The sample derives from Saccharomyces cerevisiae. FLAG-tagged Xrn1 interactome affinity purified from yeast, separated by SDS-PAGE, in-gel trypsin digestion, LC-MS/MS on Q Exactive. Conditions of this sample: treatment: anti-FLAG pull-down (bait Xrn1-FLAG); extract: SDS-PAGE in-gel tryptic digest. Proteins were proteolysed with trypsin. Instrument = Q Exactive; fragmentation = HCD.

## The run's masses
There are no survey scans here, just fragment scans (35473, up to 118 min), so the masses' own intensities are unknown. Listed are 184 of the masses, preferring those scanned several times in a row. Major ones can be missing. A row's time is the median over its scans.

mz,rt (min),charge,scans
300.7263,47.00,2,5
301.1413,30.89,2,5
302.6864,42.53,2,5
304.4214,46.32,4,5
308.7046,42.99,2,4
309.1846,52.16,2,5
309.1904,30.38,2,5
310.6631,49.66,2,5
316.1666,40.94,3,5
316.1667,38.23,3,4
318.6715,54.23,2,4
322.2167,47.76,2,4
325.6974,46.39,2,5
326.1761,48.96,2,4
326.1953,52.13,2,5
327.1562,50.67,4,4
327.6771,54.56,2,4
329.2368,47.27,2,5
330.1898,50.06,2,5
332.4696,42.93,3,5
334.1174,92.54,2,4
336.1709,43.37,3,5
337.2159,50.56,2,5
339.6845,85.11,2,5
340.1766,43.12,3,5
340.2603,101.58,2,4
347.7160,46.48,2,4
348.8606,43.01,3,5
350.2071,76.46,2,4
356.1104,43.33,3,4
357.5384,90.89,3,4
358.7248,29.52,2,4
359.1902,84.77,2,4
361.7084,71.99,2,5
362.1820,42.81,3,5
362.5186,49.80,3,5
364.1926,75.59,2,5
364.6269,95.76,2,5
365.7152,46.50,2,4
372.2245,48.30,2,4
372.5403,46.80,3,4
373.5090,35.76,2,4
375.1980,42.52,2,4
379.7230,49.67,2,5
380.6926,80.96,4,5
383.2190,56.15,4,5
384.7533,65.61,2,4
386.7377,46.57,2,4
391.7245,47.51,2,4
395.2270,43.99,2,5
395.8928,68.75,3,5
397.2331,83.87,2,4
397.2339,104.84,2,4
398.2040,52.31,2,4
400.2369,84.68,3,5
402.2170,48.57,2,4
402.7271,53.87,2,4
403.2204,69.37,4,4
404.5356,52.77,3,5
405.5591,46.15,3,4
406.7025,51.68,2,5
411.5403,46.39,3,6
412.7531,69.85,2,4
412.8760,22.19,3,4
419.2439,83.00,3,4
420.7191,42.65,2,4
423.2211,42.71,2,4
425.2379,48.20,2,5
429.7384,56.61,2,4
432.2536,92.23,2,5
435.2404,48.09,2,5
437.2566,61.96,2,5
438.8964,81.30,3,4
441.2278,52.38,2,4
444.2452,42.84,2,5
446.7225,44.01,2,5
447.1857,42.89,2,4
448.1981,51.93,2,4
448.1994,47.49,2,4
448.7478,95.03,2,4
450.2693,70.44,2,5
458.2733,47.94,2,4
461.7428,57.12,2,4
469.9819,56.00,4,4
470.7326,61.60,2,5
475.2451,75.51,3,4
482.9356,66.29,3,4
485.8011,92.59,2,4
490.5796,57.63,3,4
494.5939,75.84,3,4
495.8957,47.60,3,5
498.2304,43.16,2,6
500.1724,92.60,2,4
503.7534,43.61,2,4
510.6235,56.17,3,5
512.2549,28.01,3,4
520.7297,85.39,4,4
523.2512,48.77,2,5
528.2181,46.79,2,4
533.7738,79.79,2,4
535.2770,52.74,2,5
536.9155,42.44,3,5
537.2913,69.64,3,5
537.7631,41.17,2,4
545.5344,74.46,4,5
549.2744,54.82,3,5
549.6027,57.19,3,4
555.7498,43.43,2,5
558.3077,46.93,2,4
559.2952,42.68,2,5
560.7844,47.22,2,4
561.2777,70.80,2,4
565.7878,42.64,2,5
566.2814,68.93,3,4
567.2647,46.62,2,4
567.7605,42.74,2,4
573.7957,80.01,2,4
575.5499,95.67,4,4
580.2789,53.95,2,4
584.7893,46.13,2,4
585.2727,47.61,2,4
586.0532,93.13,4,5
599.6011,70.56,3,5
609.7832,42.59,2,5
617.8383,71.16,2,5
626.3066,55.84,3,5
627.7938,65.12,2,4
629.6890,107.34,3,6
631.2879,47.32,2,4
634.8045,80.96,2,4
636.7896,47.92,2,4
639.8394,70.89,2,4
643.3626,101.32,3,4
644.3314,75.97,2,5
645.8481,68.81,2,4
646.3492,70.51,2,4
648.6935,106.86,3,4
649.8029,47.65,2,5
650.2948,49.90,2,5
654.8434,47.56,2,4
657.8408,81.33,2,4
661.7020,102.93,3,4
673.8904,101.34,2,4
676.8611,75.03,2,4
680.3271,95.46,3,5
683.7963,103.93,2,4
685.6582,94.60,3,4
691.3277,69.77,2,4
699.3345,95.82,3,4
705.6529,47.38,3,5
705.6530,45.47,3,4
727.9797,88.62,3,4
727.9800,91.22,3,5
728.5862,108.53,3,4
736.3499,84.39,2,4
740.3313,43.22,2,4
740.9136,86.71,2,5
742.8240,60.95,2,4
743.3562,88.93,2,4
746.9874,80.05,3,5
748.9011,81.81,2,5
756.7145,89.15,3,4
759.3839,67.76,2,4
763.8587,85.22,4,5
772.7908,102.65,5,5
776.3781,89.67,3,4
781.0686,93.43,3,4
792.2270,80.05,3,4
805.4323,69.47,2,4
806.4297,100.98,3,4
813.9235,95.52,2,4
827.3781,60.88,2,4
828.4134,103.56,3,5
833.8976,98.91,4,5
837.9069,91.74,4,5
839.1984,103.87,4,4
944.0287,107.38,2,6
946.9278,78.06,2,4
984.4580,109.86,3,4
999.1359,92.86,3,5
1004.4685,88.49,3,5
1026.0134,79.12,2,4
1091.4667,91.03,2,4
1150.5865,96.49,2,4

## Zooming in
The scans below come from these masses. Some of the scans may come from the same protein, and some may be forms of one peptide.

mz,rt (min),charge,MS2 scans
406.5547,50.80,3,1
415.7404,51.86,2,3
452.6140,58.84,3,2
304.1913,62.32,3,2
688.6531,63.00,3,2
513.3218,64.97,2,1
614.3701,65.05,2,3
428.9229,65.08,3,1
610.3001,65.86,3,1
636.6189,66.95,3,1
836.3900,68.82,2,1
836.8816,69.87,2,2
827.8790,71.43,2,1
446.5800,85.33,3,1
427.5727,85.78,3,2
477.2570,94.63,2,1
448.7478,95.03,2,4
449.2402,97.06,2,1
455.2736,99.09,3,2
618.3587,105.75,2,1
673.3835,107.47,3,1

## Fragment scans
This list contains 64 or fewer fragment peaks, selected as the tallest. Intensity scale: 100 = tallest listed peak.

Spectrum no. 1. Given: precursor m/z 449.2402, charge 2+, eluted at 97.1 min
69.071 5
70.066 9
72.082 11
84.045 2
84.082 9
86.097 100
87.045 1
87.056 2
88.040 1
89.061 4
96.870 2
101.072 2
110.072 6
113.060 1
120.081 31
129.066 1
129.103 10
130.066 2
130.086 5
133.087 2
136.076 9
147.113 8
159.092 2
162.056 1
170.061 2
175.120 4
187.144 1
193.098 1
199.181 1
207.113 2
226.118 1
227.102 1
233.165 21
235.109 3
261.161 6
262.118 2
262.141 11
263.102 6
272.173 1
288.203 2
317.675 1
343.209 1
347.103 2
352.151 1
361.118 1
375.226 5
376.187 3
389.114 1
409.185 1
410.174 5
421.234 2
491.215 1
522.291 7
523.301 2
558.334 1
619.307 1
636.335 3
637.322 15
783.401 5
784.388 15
Peaks accounted for: y1 +K at 147.113, y2 +D at 262.141, y3 +L at 375.226, y4 +F at 522.291, y5 +N(deam) at 637.322, y6 +F at 784.388, b2 +IF at 261.161, b3 +N(deam) at 376.187, b5 +FL at 636.335, y1-H2O at 129.103, y1-NH3 at 130.086, b5-NH3 at 619.307, a2 at 233.165, int. FN(deam)-CO at 235.109, int. FN(deam) at 263.102, int. FN(deam)F at 410.174, int. N(deam)FLD at 491.215, immonium K-NH3 at 84.082, immonium L/I at 86.097, immonium D at 88.040, immonium F at 120.081
Candidate: IFN(deam)FLDK
Assignment confidence: 99%

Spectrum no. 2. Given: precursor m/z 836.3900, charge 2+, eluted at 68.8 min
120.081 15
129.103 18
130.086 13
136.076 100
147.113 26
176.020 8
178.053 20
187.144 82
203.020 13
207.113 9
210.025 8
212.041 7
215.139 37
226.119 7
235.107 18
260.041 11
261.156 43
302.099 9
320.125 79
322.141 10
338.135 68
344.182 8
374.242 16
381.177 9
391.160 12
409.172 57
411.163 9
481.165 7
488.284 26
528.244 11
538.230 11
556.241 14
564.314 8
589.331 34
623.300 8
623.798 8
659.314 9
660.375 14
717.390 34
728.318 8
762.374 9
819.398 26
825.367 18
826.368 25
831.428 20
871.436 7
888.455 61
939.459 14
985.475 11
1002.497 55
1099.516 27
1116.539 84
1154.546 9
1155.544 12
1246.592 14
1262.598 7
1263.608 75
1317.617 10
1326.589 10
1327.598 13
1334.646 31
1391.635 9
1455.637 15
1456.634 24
Peaks accounted for: y1 +K at 147.113, y2 +N at 261.156, y3 +L at 374.242, y4 +N at 488.284, y5 +T at 589.331, y6 +A at 660.375, y7 +G at 717.390, y8 +N at 831.428, y9 +G at 888.455, y10 +N at 1002.497, y11 +N at 1116.539, y12 +F at 1263.608, y13 +A at 1334.646, b3 +SSY at 338.135, b4 +A at 409.172, b5 +F at 556.241, y1-H2O at 129.103, y1-NH3 at 130.086, y10-NH3 at 985.475, y11-NH3 at 1099.516, y12-NH3 at 1246.592, y12-H2O^2 at 623.300, y12-NH3^2 at 623.798, y13-NH3 at 1317.617, y13-NH3^2 at 659.314, b3-H2O at 320.125, b4-H2O at 391.160, b5-H2O at 538.230, a4 at 381.177, a5 at 528.244, int. YA-CO at 207.113, int. YA at 235.107, int. SYA at 322.141, immonium F at 120.081, immonium Y at 136.076
Candidate: SSYAFNNGNGATNLNK
Assignment confidence: 99%

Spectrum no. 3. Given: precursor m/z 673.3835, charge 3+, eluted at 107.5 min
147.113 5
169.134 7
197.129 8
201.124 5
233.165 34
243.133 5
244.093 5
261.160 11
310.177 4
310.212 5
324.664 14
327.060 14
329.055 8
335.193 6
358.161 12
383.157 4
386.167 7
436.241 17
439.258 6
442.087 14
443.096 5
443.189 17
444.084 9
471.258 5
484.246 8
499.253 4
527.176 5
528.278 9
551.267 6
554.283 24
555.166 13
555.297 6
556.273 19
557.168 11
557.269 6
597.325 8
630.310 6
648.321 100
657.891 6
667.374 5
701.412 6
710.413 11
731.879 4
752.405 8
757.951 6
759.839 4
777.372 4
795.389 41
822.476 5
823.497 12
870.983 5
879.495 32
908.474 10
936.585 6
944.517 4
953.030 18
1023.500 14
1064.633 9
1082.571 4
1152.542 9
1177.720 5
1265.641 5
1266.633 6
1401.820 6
Peaks accounted for: y1 +K at 147.113, y2 +Y at 310.177, y4 +SS at 484.246, y5 +L at 597.325, y6 +I at 710.413, y7 +I at 823.497, y8 +I at 936.585, y9 +Q at 1064.633, y10 +L at 1177.720, y11^2 +H at 657.891, y12 +S at 1401.820, y12^2 at 701.412, y13^2 +L at 757.951, y14^2 +E at 822.476, y15^2 +N at 879.495, y16^2 +F at 953.030, b2 +IF at 261.160, b9 at 1082.571, y15-NH3^2 at 870.983, y16-NH3^2 at 944.517, a2 at 233.165, p-H2O^3 at 667.374
Candidate: IFNELSHLQIIILSSYK
Assignment confidence: 99%

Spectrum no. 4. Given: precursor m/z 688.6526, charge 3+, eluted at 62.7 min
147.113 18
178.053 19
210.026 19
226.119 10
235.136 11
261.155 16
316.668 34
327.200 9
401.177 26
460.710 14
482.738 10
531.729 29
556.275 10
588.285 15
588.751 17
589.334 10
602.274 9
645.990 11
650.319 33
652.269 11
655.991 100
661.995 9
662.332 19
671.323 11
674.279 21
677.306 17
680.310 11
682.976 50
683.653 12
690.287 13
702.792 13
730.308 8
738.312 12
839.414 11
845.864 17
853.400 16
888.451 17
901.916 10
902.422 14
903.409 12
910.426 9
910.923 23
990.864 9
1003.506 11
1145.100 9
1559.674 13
Peaks accounted for: y1 +K at 147.113, y2 +N at 261.155, y5 +TNL at 589.334, y9 at 888.451, b5 at 730.308, b6^2 +A at 401.177, b8^2 +FN at 531.729, b9^2 +N at 588.751, b11^2 +GN at 674.279, b12^2 +G at 702.792, b13^2 +A at 738.312, b15^2 +TN at 845.864, b4-H3PO4^2 at 235.136, b5-H3PO4^2 at 316.668, b8-H3PO4^2 at 482.738, b16-H3PO4^2 at 853.400, b17-H3PO4^2 at 910.426, p-H3PO4^3 at 655.991, p-NH3^3 at 682.976
Candidate: RRS(ph)SYAFNNGNGATNLNK
Assignment confidence: 50%
Close rivals: RRSS(ph)YAFNNGNGATNLNK - 50%
Too few site-determining ions to place the modification firmly.

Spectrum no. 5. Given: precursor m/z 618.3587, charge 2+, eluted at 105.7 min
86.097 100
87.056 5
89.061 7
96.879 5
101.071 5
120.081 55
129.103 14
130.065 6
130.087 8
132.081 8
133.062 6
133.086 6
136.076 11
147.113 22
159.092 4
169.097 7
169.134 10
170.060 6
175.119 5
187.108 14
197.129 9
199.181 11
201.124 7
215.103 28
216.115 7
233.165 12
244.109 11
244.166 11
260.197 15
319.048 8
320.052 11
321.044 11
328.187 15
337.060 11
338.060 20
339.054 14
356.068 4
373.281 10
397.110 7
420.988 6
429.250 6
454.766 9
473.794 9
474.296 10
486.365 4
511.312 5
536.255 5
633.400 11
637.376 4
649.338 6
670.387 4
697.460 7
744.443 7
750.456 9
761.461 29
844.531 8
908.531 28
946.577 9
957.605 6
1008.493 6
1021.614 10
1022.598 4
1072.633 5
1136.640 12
Peaks accounted for: y1 +K at 147.113, y2 +L at 260.197, y3 +I at 373.281, y4 +I at 486.365, y5 +M(ox) at 633.400, y6 +Q at 761.461, y7 +F at 908.531, y7^2 at 454.766, y8 +L at 1021.614, y8^2 at 511.312, y9 +D at 1136.640, b2 +VD at 215.103, b3 +L at 328.187, y1-H2O at 129.103, y1-NH3 at 130.087, y6-CH4SO at 697.460, y7-CH4SO at 844.531, a2 at 187.108, int. LFQM(ox) at 536.255, immonium L/I at 86.097, immonium Q at 101.071, immonium F at 120.081
Candidate: VDLFQM(ox)IILK
Assignment confidence: 99%

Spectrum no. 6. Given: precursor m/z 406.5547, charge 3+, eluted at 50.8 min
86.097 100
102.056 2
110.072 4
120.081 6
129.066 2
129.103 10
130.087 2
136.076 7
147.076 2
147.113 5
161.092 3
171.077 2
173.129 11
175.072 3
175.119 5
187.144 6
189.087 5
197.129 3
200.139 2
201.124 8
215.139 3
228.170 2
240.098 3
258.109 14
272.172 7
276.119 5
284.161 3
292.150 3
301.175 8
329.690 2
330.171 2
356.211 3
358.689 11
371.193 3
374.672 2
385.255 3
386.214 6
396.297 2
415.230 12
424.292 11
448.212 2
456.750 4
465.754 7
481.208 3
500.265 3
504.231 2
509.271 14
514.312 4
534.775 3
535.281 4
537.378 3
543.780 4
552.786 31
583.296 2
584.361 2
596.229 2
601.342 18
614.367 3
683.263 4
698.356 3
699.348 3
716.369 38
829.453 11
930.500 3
Peaks accounted for: y1 +R at 175.119, y2 +P at 272.172, y3 +N at 386.214, y4 +K at 514.312, y5 +S at 601.342, y5^2 at 301.175, y6 +N(deam) at 716.369, y6^2 at 358.689, y7 +L at 829.453, y7^2 at 415.230, y8 +T at 930.500, y8^2 at 465.754, y9^2 +S at 509.271, y10^2 +S at 552.786, b2 +IS at 201.124, y6-H2O at 698.356, y6-NH3 at 699.348, y8-H2O^2 at 456.750, y9-H2O^2 at 500.265, y10-H2O^2 at 543.780, b4-H2O at 371.193, a2 at 173.129, int. SS-CO at 147.076, int. ST-CO at 161.092, int. ST-H2O at 171.077, int. SS at 175.072, int. TL-CO at 187.144, int. ST at 189.087, int. TL-H2O at 197.129, int. TL at 215.139, int. SST-H2O at 258.109, int. SST at 276.119, immonium L/I at 86.097
Candidate: ISSTLN(deam)SKNPR
Assignment confidence: 99%

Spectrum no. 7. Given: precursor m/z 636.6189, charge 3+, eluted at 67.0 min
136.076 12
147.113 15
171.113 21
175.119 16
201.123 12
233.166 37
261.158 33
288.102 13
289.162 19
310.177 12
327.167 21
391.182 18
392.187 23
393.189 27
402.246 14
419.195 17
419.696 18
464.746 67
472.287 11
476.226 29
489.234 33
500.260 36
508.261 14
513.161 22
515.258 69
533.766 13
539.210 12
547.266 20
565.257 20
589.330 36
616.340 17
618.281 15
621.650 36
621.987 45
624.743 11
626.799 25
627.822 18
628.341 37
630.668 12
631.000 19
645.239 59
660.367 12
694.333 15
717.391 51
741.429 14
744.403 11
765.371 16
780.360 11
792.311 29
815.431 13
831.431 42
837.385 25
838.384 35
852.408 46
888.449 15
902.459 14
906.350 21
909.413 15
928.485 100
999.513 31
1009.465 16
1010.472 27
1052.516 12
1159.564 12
Compared with scan 2, this peptide measures about 236.07 Da heavier. Shared peaks include scan 2's y1, y2, y5, y6, y7, y8 and y9. Shifted by that mass: scan 2's b4 to 645.239 (b5 here), b5 to 792.311 (b6 here).
Peaks accounted for: y1 +K at 147.113, y2 +N at 261.158, y5 +TNL at 589.330, y6 +A at 660.367, y7 +G at 717.391, y8 +N at 831.431, y9 +G at 888.449, b5 at 645.239, b6 +F at 792.311, b7 +N at 906.350, b9^2 +NG at 539.210, b11^2 +NG at 624.743, b4-H3PO4 at 476.226, b5-H3PO4 at 547.266, b6-H3PO4 at 694.333, immonium Y at 136.076
Candidate: RSS(ph)YAFNNGNGATNLNK
Assignment confidence: 55%
Close rivals: RS(ph)SYAFNNGNGATNLNK - 45%
Too few site-determining ions to place the modification firmly.

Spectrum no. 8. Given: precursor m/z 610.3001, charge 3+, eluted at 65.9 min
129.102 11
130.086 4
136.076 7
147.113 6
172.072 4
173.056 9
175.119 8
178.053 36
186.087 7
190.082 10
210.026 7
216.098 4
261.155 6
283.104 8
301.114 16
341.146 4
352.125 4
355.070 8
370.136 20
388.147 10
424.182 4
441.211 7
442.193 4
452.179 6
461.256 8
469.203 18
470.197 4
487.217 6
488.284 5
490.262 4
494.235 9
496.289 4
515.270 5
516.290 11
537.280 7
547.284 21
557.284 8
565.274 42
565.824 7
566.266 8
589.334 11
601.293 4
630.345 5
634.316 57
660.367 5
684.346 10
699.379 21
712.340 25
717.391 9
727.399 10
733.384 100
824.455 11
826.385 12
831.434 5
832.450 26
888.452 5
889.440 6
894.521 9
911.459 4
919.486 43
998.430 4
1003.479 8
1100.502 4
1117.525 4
Relative to scan 2, this peptide measures about 157.11 Da heavier. The peaks in common include scan 2's y1, y2, y4, y5, y6, y7, y8 and y9.
Peaks accounted for: y1 +K at 147.113, y2 +N at 261.155, y4 +NL at 488.284, y5 +T at 589.334, y6 +A at 660.367, y7 +G at 717.391, y8 +N at 831.434, y9 +G at 888.452, y10 +N(deam) at 1003.479, y11 +N at 1117.525, b4 at 494.235, b5 +A at 565.274, b6 +F at 712.340, b7 +N at 826.385, b9 +N(deam)G at 998.430, y1-H2O at 129.102, y1-NH3 at 130.086, y7-H2O at 699.379, y11-NH3 at 1100.502, a5 at 537.280, a6 at 684.346, immonium Y at 136.076
Candidate: RSSYAFNN(deam)GNGATNLNK
Assignment confidence: 85%
Close rivals: something unlisted - 15%

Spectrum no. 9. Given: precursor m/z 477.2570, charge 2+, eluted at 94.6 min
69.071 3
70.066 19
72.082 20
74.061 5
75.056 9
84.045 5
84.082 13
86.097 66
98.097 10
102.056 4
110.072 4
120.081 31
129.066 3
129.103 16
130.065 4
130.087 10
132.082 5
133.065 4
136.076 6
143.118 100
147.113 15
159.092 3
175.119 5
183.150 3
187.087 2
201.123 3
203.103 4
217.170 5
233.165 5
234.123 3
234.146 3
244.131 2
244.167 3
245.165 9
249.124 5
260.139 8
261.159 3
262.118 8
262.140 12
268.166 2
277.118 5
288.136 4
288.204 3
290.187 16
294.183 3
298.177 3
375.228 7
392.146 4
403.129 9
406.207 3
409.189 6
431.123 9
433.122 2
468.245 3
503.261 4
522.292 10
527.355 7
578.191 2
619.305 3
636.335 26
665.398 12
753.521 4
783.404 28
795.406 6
Against scan 1, this peptide measures about 56.03 Da heavier. Shared peaks include that scan's y1, y2, y3 and y4.
Peaks accounted for: y1 +K at 147.113, y2 +D at 262.140, y3 +L at 375.228, y4 +F at 522.292, y5 +N at 636.335, y6 +F at 783.404, y1-H2O at 129.103, y1-NH3 at 130.087, y2-H2O at 244.131, y5-NH3 at 619.305, a1 at 143.118, a2 at 290.187, int. FL-CO at 233.165, int. FN-CO at 234.123, int. FL at 261.159, int. FN at 262.118, int. FNF at 409.189, immonium K-NH3 at 84.082, immonium L/I at 86.097, immonium F at 120.081
Candidate: (cam)-IFNFLDK
Assignment confidence: 90%

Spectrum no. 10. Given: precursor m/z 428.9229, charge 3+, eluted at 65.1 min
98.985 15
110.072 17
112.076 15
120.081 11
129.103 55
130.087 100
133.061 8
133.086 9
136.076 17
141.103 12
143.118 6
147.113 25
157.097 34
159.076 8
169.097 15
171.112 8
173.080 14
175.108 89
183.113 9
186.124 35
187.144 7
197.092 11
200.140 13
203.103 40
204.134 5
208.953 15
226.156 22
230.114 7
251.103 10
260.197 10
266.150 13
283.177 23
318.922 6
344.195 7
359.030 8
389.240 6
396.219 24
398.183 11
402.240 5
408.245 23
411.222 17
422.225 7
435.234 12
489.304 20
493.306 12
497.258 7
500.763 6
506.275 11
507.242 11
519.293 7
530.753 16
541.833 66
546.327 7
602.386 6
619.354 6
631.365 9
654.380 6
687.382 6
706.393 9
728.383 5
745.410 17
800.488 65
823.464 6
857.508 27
Peaks accounted for: y1 +K at 147.113, y2 +L at 260.197, y4 +TQ at 489.304, y5 +L at 602.386, y7 +PT at 800.488, y8^2 +K(cam) at 493.306, y9^2 +P at 541.833, b2 +TT at 203.103, y1-H2O at 129.103, y1-NH3 at 130.087, a2 at 175.108, int. PTLTQL at 654.380
Candidate: TTPK(cam)PTLTQLK
Assignment confidence: 75%
Close rivals: something unlisted - 25%

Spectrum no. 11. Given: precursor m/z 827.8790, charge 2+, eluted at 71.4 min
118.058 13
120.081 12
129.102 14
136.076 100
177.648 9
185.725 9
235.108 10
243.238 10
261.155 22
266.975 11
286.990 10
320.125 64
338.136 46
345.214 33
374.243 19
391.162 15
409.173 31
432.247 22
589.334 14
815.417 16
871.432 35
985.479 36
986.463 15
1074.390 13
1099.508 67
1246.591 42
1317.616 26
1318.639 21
Compared with scan 2, this peptide measures about 17.02 Da lighter. Recurring here: scan 2's b3, b4, y2, y3 and y5. Moved by the same mass: scan 2's y9 to 871.432, y10 to 985.479, y11 to 1099.508, y12 to 1246.591, y13 to 1317.616.
Peaks accounted for: y2 +NK at 261.155, y3 +L at 374.243, y5 +TN at 589.334, y9 at 871.432, y10 +N at 985.479, y11 +N at 1099.508, y12 +F at 1246.591, y13 +A at 1317.616, b3 +SSY at 338.136, b4 +A at 409.173, y1-H2O at 129.102, b3-H2O at 320.125, b4-H2O at 391.162, int. YA at 235.108, immonium F at 120.081, immonium Y at 136.076
Candidate: SSYAFNNGN(-nh3)GATNLNK
Assignment confidence: 65%
Close rivals: something unlisted - 35%

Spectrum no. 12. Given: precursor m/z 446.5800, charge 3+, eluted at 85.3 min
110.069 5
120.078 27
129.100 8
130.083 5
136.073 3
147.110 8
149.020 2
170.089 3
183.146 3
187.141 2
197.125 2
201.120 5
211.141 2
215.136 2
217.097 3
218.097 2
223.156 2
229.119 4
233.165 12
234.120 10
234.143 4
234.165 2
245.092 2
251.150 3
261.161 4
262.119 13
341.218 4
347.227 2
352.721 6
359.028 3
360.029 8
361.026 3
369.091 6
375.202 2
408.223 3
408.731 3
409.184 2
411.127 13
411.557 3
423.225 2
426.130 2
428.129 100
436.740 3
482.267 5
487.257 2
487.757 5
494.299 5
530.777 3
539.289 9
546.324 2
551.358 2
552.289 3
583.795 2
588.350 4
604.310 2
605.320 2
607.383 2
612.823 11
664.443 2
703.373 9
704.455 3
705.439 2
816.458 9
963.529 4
Peaks accounted for: y4 at 588.350, y5 +D at 703.373, y6 +L at 816.458, y6^2 at 408.731, y7 +F at 963.529, y7^2 at 482.267, y8^2 +N at 539.289, y9^2 +F at 612.823, b2 +IF at 261.161, b3 +N at 375.202, y8-NH3^2 at 530.777, y9-NH3^2 at 604.310, a2 at 233.165, int. FNF at 409.184
Candidate: IFNFLDK(cam)QQK
Assignment confidence: 70%
Close rivals: something unlisted - 30%

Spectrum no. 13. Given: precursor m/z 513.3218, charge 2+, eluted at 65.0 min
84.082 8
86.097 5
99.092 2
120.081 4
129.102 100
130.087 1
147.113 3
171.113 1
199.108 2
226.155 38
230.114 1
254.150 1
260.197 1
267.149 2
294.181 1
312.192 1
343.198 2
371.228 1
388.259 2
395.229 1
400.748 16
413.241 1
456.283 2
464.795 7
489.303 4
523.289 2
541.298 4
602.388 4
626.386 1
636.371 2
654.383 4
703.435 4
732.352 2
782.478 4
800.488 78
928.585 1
Peaks accounted for: y1 +K at 147.113, y2 +L at 260.197, y3 +Q at 388.259, y4 +T at 489.303, y5 +L at 602.388, y6 +T at 703.435, y7 +P at 800.488, y7^2 at 400.748, y8 +K at 928.585, y8^2 at 464.795, b2 +PK at 226.155, y1-H2O at 129.102, y1-NH3 at 130.087, y3-NH3 at 371.228, y7-H2O at 782.478, y8-NH3^2 at 456.283, int. PT-CO at 171.113, int. PT at 199.108, int. TQ at 230.114, int. PTL-H2O at 294.181, int. PTL at 312.192, int. LTQ at 343.198, int. PTLT at 413.241, int. PTLTQ at 541.298, int. PTLTQL at 654.383, immonium K-NH3 at 84.082, immonium L/I at 86.097
Candidate: PKPTLTQLK
Assignment confidence: 99%

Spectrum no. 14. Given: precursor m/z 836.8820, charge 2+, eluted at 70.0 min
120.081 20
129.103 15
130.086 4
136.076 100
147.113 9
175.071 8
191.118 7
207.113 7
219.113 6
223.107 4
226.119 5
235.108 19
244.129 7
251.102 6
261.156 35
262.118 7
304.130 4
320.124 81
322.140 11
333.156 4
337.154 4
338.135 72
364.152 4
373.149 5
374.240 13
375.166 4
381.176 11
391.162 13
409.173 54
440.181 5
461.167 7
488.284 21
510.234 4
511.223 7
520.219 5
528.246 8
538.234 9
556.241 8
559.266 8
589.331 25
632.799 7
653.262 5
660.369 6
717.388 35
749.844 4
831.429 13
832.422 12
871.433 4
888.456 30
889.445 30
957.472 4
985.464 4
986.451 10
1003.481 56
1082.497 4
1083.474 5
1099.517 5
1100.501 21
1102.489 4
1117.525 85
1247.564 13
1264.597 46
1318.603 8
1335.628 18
Relative to scan 2, the neutral mass is about 0.98 Da heavier. The peaks in common include that scan's b5, y1, y2, y3, y4, y5, y6 and y7. Shifted by that mass: that scan's y8 to 832.422, y9 to 889.445, y10 to 1003.481, y11 to 1117.525, y12 to 1264.597.
Peaks accounted for: y1 +K at 147.113, y2 +N at 261.156, y3 +L at 374.240, y4 +N at 488.284, y5 +T at 589.331, y6 +A at 660.369, y7 +G at 717.388, y8 +N(deam) at 832.422, y9 +G at 889.445, y10 +N at 1003.481, y11 +N at 1117.525, y11^2 at 559.266, y12 +F at 1264.597, y12^2 at 632.799, y13 +A at 1335.628, y14^2 +Y at 749.844, b2 +SS at 175.071, b3 +Y at 338.135, b4 +A at 409.173, b5 +F at 556.241, y1-H2O at 129.103, y1-NH3 at 130.086, y2-NH3 at 244.129, y9-H2O at 871.433, y10-H2O at 985.464, y10-NH3 at 986.451, y11-H2O at 1099.517, y11-NH3 at 1100.501, y12-NH3 at 1247.564, y13-NH3 at 1318.603, b3-H2O at 320.124, b4-H2O at 391.162, b5-H2O at 538.234, b6-NH3 at 653.262, a4 at 381.176, a5 at 528.246, int. AF-CO at 191.118, int. YA-CO at 207.113, int. AF at 219.113, int. SY-CO at 223.107, int. YA at 235.108, int. SY at 251.102, int. FN at 262.118, int. SYA-H2O at 304.130, int. SYA at 322.140, int. AFN at 333.156, immonium F at 120.081, immonium Y at 136.076
Candidate: SSYAFNNGN(deam)GATNLNK
Assignment confidence: 50%
Close rivals: SSYAFNN(deam)GNGATNLNK - 45%
Too few site-determining ions to place the modification firmly.

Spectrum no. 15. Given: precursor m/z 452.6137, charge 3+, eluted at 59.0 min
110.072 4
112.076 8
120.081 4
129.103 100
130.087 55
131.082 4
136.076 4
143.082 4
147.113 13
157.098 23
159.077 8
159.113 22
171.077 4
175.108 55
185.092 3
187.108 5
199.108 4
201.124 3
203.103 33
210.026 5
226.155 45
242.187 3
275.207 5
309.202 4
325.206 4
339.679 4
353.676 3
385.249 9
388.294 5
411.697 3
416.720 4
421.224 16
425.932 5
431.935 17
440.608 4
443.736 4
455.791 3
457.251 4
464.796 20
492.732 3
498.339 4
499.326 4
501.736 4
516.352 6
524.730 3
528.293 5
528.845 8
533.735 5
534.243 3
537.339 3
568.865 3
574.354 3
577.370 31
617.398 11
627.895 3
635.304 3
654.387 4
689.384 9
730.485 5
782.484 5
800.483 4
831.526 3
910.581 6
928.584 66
Peaks accounted for: y1 +K at 147.113, y2 +K at 275.207, y3 +L at 388.294, y4 +Q at 516.352, y5 +T at 617.398, y5^2 at 309.202, y6 +L at 730.485, y7 +T at 831.526, y8 +P at 928.584, y8^2 at 464.796, y9^2 +K at 528.845, y10^2 +P at 577.370, y10^3 at 385.249, y11^2 +T at 627.895, b2 +TT at 203.103, y1-H2O at 129.103, y1-NH3 at 130.087, y4-H2O at 498.339, y4-NH3 at 499.326, y8-H2O at 910.581, y8-H2O^2 at 455.791, b2-H2O at 185.092, a2 at 175.108, int. TP at 199.108, int. PK at 226.155, int. LK at 242.187, int. PKPTL at 537.339, int. PTLTQL at 654.387
Candidate: TTPKPTLTQLKK
Assignment confidence: 99%

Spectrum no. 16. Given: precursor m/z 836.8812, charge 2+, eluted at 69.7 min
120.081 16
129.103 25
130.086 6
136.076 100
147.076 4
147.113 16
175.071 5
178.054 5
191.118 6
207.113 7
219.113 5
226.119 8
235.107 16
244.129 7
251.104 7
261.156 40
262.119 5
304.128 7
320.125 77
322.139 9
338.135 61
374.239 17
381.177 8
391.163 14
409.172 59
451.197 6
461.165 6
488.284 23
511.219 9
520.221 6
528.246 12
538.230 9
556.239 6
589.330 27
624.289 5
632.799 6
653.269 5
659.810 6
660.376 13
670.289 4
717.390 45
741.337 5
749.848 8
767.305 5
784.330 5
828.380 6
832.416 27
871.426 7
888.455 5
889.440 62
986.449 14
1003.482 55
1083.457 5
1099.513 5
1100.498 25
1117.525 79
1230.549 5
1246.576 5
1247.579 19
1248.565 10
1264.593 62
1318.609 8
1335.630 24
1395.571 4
Compared with scan 2, this peptide measures about 0.98 Da heavier. Shared peaks include scan 2's b4, b5, y1, y2, y3, y4, y5 and y7. Moved by the same mass: that scan's y8 to 832.416, y9 to 889.440, y10 to 1003.482, y11 to 1117.525, y12 to 1264.593.
Peaks accounted for: y1 +K at 147.113, y2 +N at 261.156, y3 +L at 374.239, y4 +N at 488.284, y5 +T at 589.330, y7 +GA at 717.390, y8 +N(deam) at 832.416, y9 +G at 889.440, y10 +N at 1003.482, y11 +N at 1117.525, y12 +F at 1264.593, y12^2 at 632.799, y13 +A at 1335.630, y14^2 +Y at 749.848, b2 +SS at 175.071, b3 +Y at 338.135, b4 +A at 409.172, b5 +F at 556.239, b6 +N at 670.289, b7 +N at 784.330, y1-H2O at 129.103, y1-NH3 at 130.086, y2-NH3 at 244.129, y9-H2O at 871.426, y10-NH3 at 986.449, y11-H2O at 1099.513, y11-NH3 at 1100.498, y12-H2O at 1246.576, y12-NH3^2 at 624.289, y13-NH3 at 1318.609, y13-NH3^2 at 659.810, y14-NH3^2 at 741.337, b3-H2O at 320.125, b4-H2O at 391.163, b5-H2O at 538.230, b7-NH3 at 767.305, b14-NH3 at 1395.571, a2 at 147.076, a4 at 381.177, a5 at 528.246, int. AF-CO at 191.118, int. YA-CO at 207.113, int. AF at 219.113, int. YA at 235.107, int. SY at 251.104, int. FN at 262.119, int. SYA-H2O at 304.128, int. SYA at 322.139, immonium F at 120.081, immonium Y at 136.076
Candidate: SSYAFNNGN(deam)GATNLNK
Assignment confidence: 99%

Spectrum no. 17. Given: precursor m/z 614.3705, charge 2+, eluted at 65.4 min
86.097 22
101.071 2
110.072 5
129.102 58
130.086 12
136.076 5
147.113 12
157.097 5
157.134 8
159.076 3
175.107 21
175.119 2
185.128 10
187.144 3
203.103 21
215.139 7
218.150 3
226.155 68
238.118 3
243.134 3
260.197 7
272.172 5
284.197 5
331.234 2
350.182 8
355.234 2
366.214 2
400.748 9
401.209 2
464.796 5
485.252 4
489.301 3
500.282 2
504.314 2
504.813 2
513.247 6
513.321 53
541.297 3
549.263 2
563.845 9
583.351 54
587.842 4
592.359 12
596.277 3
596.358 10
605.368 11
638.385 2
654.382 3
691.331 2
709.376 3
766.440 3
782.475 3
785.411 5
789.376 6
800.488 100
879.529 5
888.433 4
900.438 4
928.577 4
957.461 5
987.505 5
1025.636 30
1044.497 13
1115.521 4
Against scan 15, this peptide measures about 128.09 Da lighter. Recurring here: scan 15's b2 and y1. Shifted by that mass, divided by the ion's charge: that scan's y3 to 260.197 (y2 here), y5 to 489.301 (y4 here), y8 to 800.488 (y7 here), y8^2 to 400.748 (y7^2 here), y9^2 to 464.796 (y8^2 here).
Peaks accounted for: y1 +K at 147.113, y2 +L at 260.197, y4 +TQ at 489.301, y7 +PTL at 800.488, y7^2 at 400.748, y8 +K at 928.577, y8^2 at 464.796, y9 +P at 1025.636, y9^2 at 513.321, y10^2 +T at 563.845, b2 +TT at 203.103, y1-H2O at 129.102, y1-NH3 at 130.086, y7-H2O at 782.475, y9-H2O^2 at 504.314, y9-NH3^2 at 504.813, a2 at 175.107, p-H2O^2 at 605.368, int. TL-CO at 187.144, int. TL at 215.139, int. PK at 226.155, int. PTLTQ at 541.297, int. PKPTLT at 638.385, int. PTLTQL at 654.382, immonium L/I at 86.097, immonium Q at 101.071
Candidate: TTPKPTLTQLK
Assignment confidence: 99%

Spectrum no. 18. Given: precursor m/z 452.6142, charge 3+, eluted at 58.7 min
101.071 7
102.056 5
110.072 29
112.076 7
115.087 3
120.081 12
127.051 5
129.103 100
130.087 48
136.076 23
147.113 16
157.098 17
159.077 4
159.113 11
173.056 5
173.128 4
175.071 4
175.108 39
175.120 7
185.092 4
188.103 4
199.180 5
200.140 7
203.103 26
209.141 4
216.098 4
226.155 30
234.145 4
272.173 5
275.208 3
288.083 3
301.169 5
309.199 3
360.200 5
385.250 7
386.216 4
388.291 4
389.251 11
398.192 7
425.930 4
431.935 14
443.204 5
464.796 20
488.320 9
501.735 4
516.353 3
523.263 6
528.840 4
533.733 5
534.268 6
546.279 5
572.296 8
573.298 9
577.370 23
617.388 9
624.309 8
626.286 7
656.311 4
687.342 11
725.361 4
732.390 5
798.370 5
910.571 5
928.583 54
The same precursor as scan 15 and at about the same time. Recurring here: that scan's y2, y3, y4, y8, y8^2, y9^2, y10^2 and y10^3.
Peaks accounted for: y1 +K at 147.113, y2 +K at 275.208, y3 +L at 388.291, y4 +Q at 516.353, y8 at 928.583, y8^2 at 464.796, y9^2 +K at 528.840, y10^2 +P at 577.370, y10^3 at 385.250, b2 +TT at 203.103, y1-H2O at 129.103, y1-NH3 at 130.087, y8-H2O at 910.571, b2-H2O at 185.092, a2 at 175.108, immonium Q at 101.071
Candidate: TTPKPTLTQLKK
Assignment confidence: 99%

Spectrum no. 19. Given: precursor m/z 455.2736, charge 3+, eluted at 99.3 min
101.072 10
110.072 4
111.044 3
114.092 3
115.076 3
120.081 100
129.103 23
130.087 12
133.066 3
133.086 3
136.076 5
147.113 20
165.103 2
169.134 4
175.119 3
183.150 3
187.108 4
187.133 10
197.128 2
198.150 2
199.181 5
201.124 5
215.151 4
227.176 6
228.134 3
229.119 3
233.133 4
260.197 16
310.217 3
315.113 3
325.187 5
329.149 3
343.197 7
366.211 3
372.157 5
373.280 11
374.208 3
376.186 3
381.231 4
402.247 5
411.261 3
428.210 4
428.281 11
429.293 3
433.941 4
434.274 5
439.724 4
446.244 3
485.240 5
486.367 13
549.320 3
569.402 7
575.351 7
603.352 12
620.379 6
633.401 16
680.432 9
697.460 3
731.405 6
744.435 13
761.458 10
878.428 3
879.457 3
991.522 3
Compared with scan 5, the neutral mass is about 128.10 Da heavier. Shared peaks include that scan's y1, y2, y3, y4, y5 and y6. Moved by the same mass: scan 5's b2 to 343.197 (b3 here).
Peaks accounted for: y1 +K at 147.113, y2 +L at 260.197, y3 +I at 373.280, y4 +I at 486.367, y5 +M(ox) at 633.401, y6 +Q at 761.458, y6^2 at 381.231, b3 +KVD at 343.197, b5 +LF at 603.352, b6 +Q at 731.405, b6^2 at 366.211, b7 +M(ox) at 878.428, b7^2 at 439.724, b8 +I at 991.522, y1-H2O at 129.103, y1-NH3 at 130.087, y5-CH4SO at 569.402, y6-CH4SO at 697.460, y6-NH3 at 744.435, b3-H2O at 325.187, a5 at 575.351, p-CH4SO^3 at 433.941, int. II-CO at 199.181, int. DL-CO at 201.124, int. II at 227.176, int. DL at 229.119, int. M(ox)II at 374.208, int. DLF at 376.186, immonium Q at 101.072, immonium F at 120.081, p-CH4SO^3 M+1 at 434.274
Candidate: KVDLFQM(ox)IILK
Assignment confidence: 99%

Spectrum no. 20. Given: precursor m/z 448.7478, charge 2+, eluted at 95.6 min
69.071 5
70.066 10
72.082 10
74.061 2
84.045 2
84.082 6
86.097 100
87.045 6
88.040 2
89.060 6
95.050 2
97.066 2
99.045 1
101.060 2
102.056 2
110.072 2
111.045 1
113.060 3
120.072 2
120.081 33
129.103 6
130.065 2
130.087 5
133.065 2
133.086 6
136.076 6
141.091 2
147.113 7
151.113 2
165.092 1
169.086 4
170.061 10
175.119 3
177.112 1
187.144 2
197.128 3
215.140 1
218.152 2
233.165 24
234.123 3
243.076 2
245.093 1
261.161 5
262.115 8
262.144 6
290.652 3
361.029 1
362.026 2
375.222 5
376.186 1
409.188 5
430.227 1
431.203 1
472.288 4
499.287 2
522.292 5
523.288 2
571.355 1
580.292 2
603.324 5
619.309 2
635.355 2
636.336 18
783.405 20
Compared with scan 9, this peptide measures about 57.02 Da lighter. Shared peaks include that scan's y1, y3, y4, y5 and y6.
Peaks accounted for: y1 +K at 147.113, y3 +LD at 375.222, y4 +F at 522.292, y5 +N at 636.336, y6 +F at 783.405, b2 +IF at 261.161, b5 +NFL at 635.355, y1-H2O at 129.103, y1-NH3 at 130.087, y5-NH3 at 619.309, a2 at 233.165, int. FLD at 376.186, int. FNF at 409.188, immonium K-NH3 at 84.082, immonium L/I at 86.097, immonium D at 88.040, immonium F at 120.081
Candidate: IFNFLDK
Assignment confidence: 99%

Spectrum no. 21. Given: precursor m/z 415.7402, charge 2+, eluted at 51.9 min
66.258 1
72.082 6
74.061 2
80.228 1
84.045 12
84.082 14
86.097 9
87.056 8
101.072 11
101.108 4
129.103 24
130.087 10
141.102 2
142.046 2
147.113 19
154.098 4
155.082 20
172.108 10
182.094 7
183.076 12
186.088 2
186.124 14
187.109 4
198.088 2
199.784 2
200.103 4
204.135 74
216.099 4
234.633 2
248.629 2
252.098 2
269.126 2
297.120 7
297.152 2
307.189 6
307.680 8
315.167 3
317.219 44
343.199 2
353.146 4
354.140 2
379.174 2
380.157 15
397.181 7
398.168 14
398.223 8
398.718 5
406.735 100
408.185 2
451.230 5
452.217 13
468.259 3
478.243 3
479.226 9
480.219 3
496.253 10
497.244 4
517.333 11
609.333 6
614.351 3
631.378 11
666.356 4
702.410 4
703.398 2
Peaks accounted for: y1 +K at 147.113, y2 +G at 204.135, y3 +L at 317.219, y5 +TV at 517.333, y6 +N at 631.378, y7 +A at 702.410, b2 +QA at 200.103, y1-H2O at 129.103, y1-NH3 at 130.087, y2-H2O at 186.124, y2-NH3 at 187.109, y6-NH3 at 614.351, y6-H2O^2 at 307.189, y6-NH3^2 at 307.680, y7-NH3^2 at 343.199, b2-H2O at 182.094, b2-NH3 at 183.076, b3-NH3 at 297.120, b4-H2O at 397.181, b4-NH3 at 398.168, b5-H2O at 496.253, b6-H2O at 609.333, b7-H2O at 666.356, a1 at 101.072, a2 at 172.108, p-H2O^2 at 406.735, int. AN at 186.088, int. NT-H2O at 198.088, int. NT at 216.099, int. NTV at 315.167, immonium V at 72.082, immonium T at 74.061, immonium Q-NH3 at 84.045, immonium K-NH3 at 84.082, immonium L/I at 86.097, immonium N at 87.056, immonium K at 101.108
Candidate: QANTVLGK
Assignment confidence: 99%

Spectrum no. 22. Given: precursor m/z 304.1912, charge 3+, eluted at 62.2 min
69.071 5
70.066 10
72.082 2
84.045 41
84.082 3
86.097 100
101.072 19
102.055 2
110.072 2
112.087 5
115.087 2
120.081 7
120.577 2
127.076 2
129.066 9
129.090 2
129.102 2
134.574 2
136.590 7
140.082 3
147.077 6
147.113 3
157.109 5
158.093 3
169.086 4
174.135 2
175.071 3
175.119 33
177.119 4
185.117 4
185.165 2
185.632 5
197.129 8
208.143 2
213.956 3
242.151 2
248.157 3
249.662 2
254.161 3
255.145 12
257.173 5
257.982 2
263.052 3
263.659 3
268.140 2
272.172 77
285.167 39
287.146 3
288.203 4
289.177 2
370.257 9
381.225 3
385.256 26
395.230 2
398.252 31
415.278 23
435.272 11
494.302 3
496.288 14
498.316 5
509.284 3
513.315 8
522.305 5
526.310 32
Peaks accounted for: y1 +R at 175.119, y2 +P at 272.172, y2^2 at 136.590, y3 +I at 385.256, y4 +Q at 513.315, b2 +RQ at 285.167, b3 +L at 398.252, b4 +Q at 526.310, b4^2 at 263.659, y1-H2O at 157.109, y1-NH3 at 158.093, y2-H2O at 254.161, y2-NH3 at 255.145, y4-NH3 at 496.288, b2-NH3 at 268.140, b2-NH3^2 at 134.574, b3-NH3 at 381.225, b4-NH3 at 509.284, a2 at 257.173, a3 at 370.257, a4 at 498.316, int. QL at 242.151, immonium P at 70.066, immonium Q-NH3 at 84.045, immonium L/I at 86.097, immonium Q at 101.072, immonium R-NH3 at 112.087
Candidate: RQLQIPR
Assignment confidence: 99%

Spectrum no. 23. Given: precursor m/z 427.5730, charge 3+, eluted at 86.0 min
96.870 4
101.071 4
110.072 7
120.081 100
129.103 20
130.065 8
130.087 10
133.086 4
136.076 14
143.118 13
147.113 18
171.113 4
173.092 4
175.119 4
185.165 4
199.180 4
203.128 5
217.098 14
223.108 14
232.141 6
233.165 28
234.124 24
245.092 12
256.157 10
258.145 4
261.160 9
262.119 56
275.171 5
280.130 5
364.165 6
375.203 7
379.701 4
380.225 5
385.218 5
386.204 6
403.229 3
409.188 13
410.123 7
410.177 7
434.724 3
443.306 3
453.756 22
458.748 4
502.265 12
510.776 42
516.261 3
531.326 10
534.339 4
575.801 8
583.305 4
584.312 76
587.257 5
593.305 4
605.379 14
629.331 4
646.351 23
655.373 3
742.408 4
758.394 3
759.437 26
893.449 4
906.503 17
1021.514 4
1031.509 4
Against scan 20, this peptide measures about 384.22 Da heavier. Shared peaks include scan 20's b2 and y1. Moved by the same mass: scan 20's y3 to 759.437 (y6 here), y4 to 906.503 (y7 here).
Peaks accounted for: y1 +K at 147.113, y2 +Q at 275.171, y3 +Q at 403.229, y4 +K at 531.326, y5 +D at 646.351, y6 +L at 759.437, y6^2 at 380.225, y7 +F at 906.503, y7^2 at 453.756, y8^2 +N at 510.776, y9^2 +F at 584.312, b2 +IF at 261.160, b3 +N at 375.203, y1-H2O at 129.103, y1-NH3 at 130.087, y2-NH3 at 258.145, y3-H2O at 385.218, y3-NH3 at 386.204, y5-NH3 at 629.331, y6-NH3 at 742.408, y8-NH3^2 at 502.265, y9-NH3^2 at 575.801, a2 at 233.165, int. FN-CO at 234.124, int. FN at 262.119, int. FNF at 409.188, immonium Q at 101.071, immonium F at 120.081
Candidate: IFNFLDKQQK
Assignment confidence: 99%

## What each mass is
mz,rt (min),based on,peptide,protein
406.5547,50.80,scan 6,ISSTLN(deam)SKNPR,PAT1
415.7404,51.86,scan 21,QANTVLGK,PAT1
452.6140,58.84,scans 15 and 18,TTPKPTLTQLKK,PAT1
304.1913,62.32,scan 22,RQLQIPR,PAT1
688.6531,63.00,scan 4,RRS(ph)SYAFNNGNGATNLNK (site uncertain),PAT1
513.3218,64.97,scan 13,PKPTLTQLK,PAT1
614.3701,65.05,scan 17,TTPKPTLTQLK,PAT1
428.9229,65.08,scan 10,TTPK(cam)PTLTQLK (uncertain),"PAT1, if the peptide is right"
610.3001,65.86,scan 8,RSSYAFNN(deam)GNGATNLNK,PAT1
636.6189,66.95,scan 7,RSS(ph)YAFNNGNGATNLNK (site uncertain),PAT1
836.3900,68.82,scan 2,SSYAFNNGNGATNLNK,PAT1
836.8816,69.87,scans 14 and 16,SSYAFNNGN(deam)GATNLNK,PAT1
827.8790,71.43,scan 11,SSYAFNNGN(-nh3)GATNLNK (uncertain),"PAT1, if the peptide is right"
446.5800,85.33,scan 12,IFNFLDK(cam)QQK (uncertain),"PAT1, if the peptide is right"
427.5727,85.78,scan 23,IFNFLDKQQK,PAT1
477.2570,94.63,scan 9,(cam)-IFNFLDK,PAT1
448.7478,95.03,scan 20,IFNFLDK,PAT1
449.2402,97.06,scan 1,IFN(deam)FLDK,PAT1
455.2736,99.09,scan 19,KVDLFQM(ox)IILK,PAT1
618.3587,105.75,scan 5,VDLFQM(ox)IILK,PAT1
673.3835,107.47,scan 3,IFNELSHLQIIILSSYK,PAT1

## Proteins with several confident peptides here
- Scans 1, 2, 3, 4, 5, 6, 7, 8, 9, 13, 14, 15, 16, 17, 18, 19, 20, 21, 22 and 23: 14 peptides of Deadenylation-dependent mRNA-decapping factor PAT1 (PAT1, P25644). These scans cover residues 387-412, 454-471, 539-548 and 555-593 of its 796 residues. Scans 10, 11 and 12 may belong here too.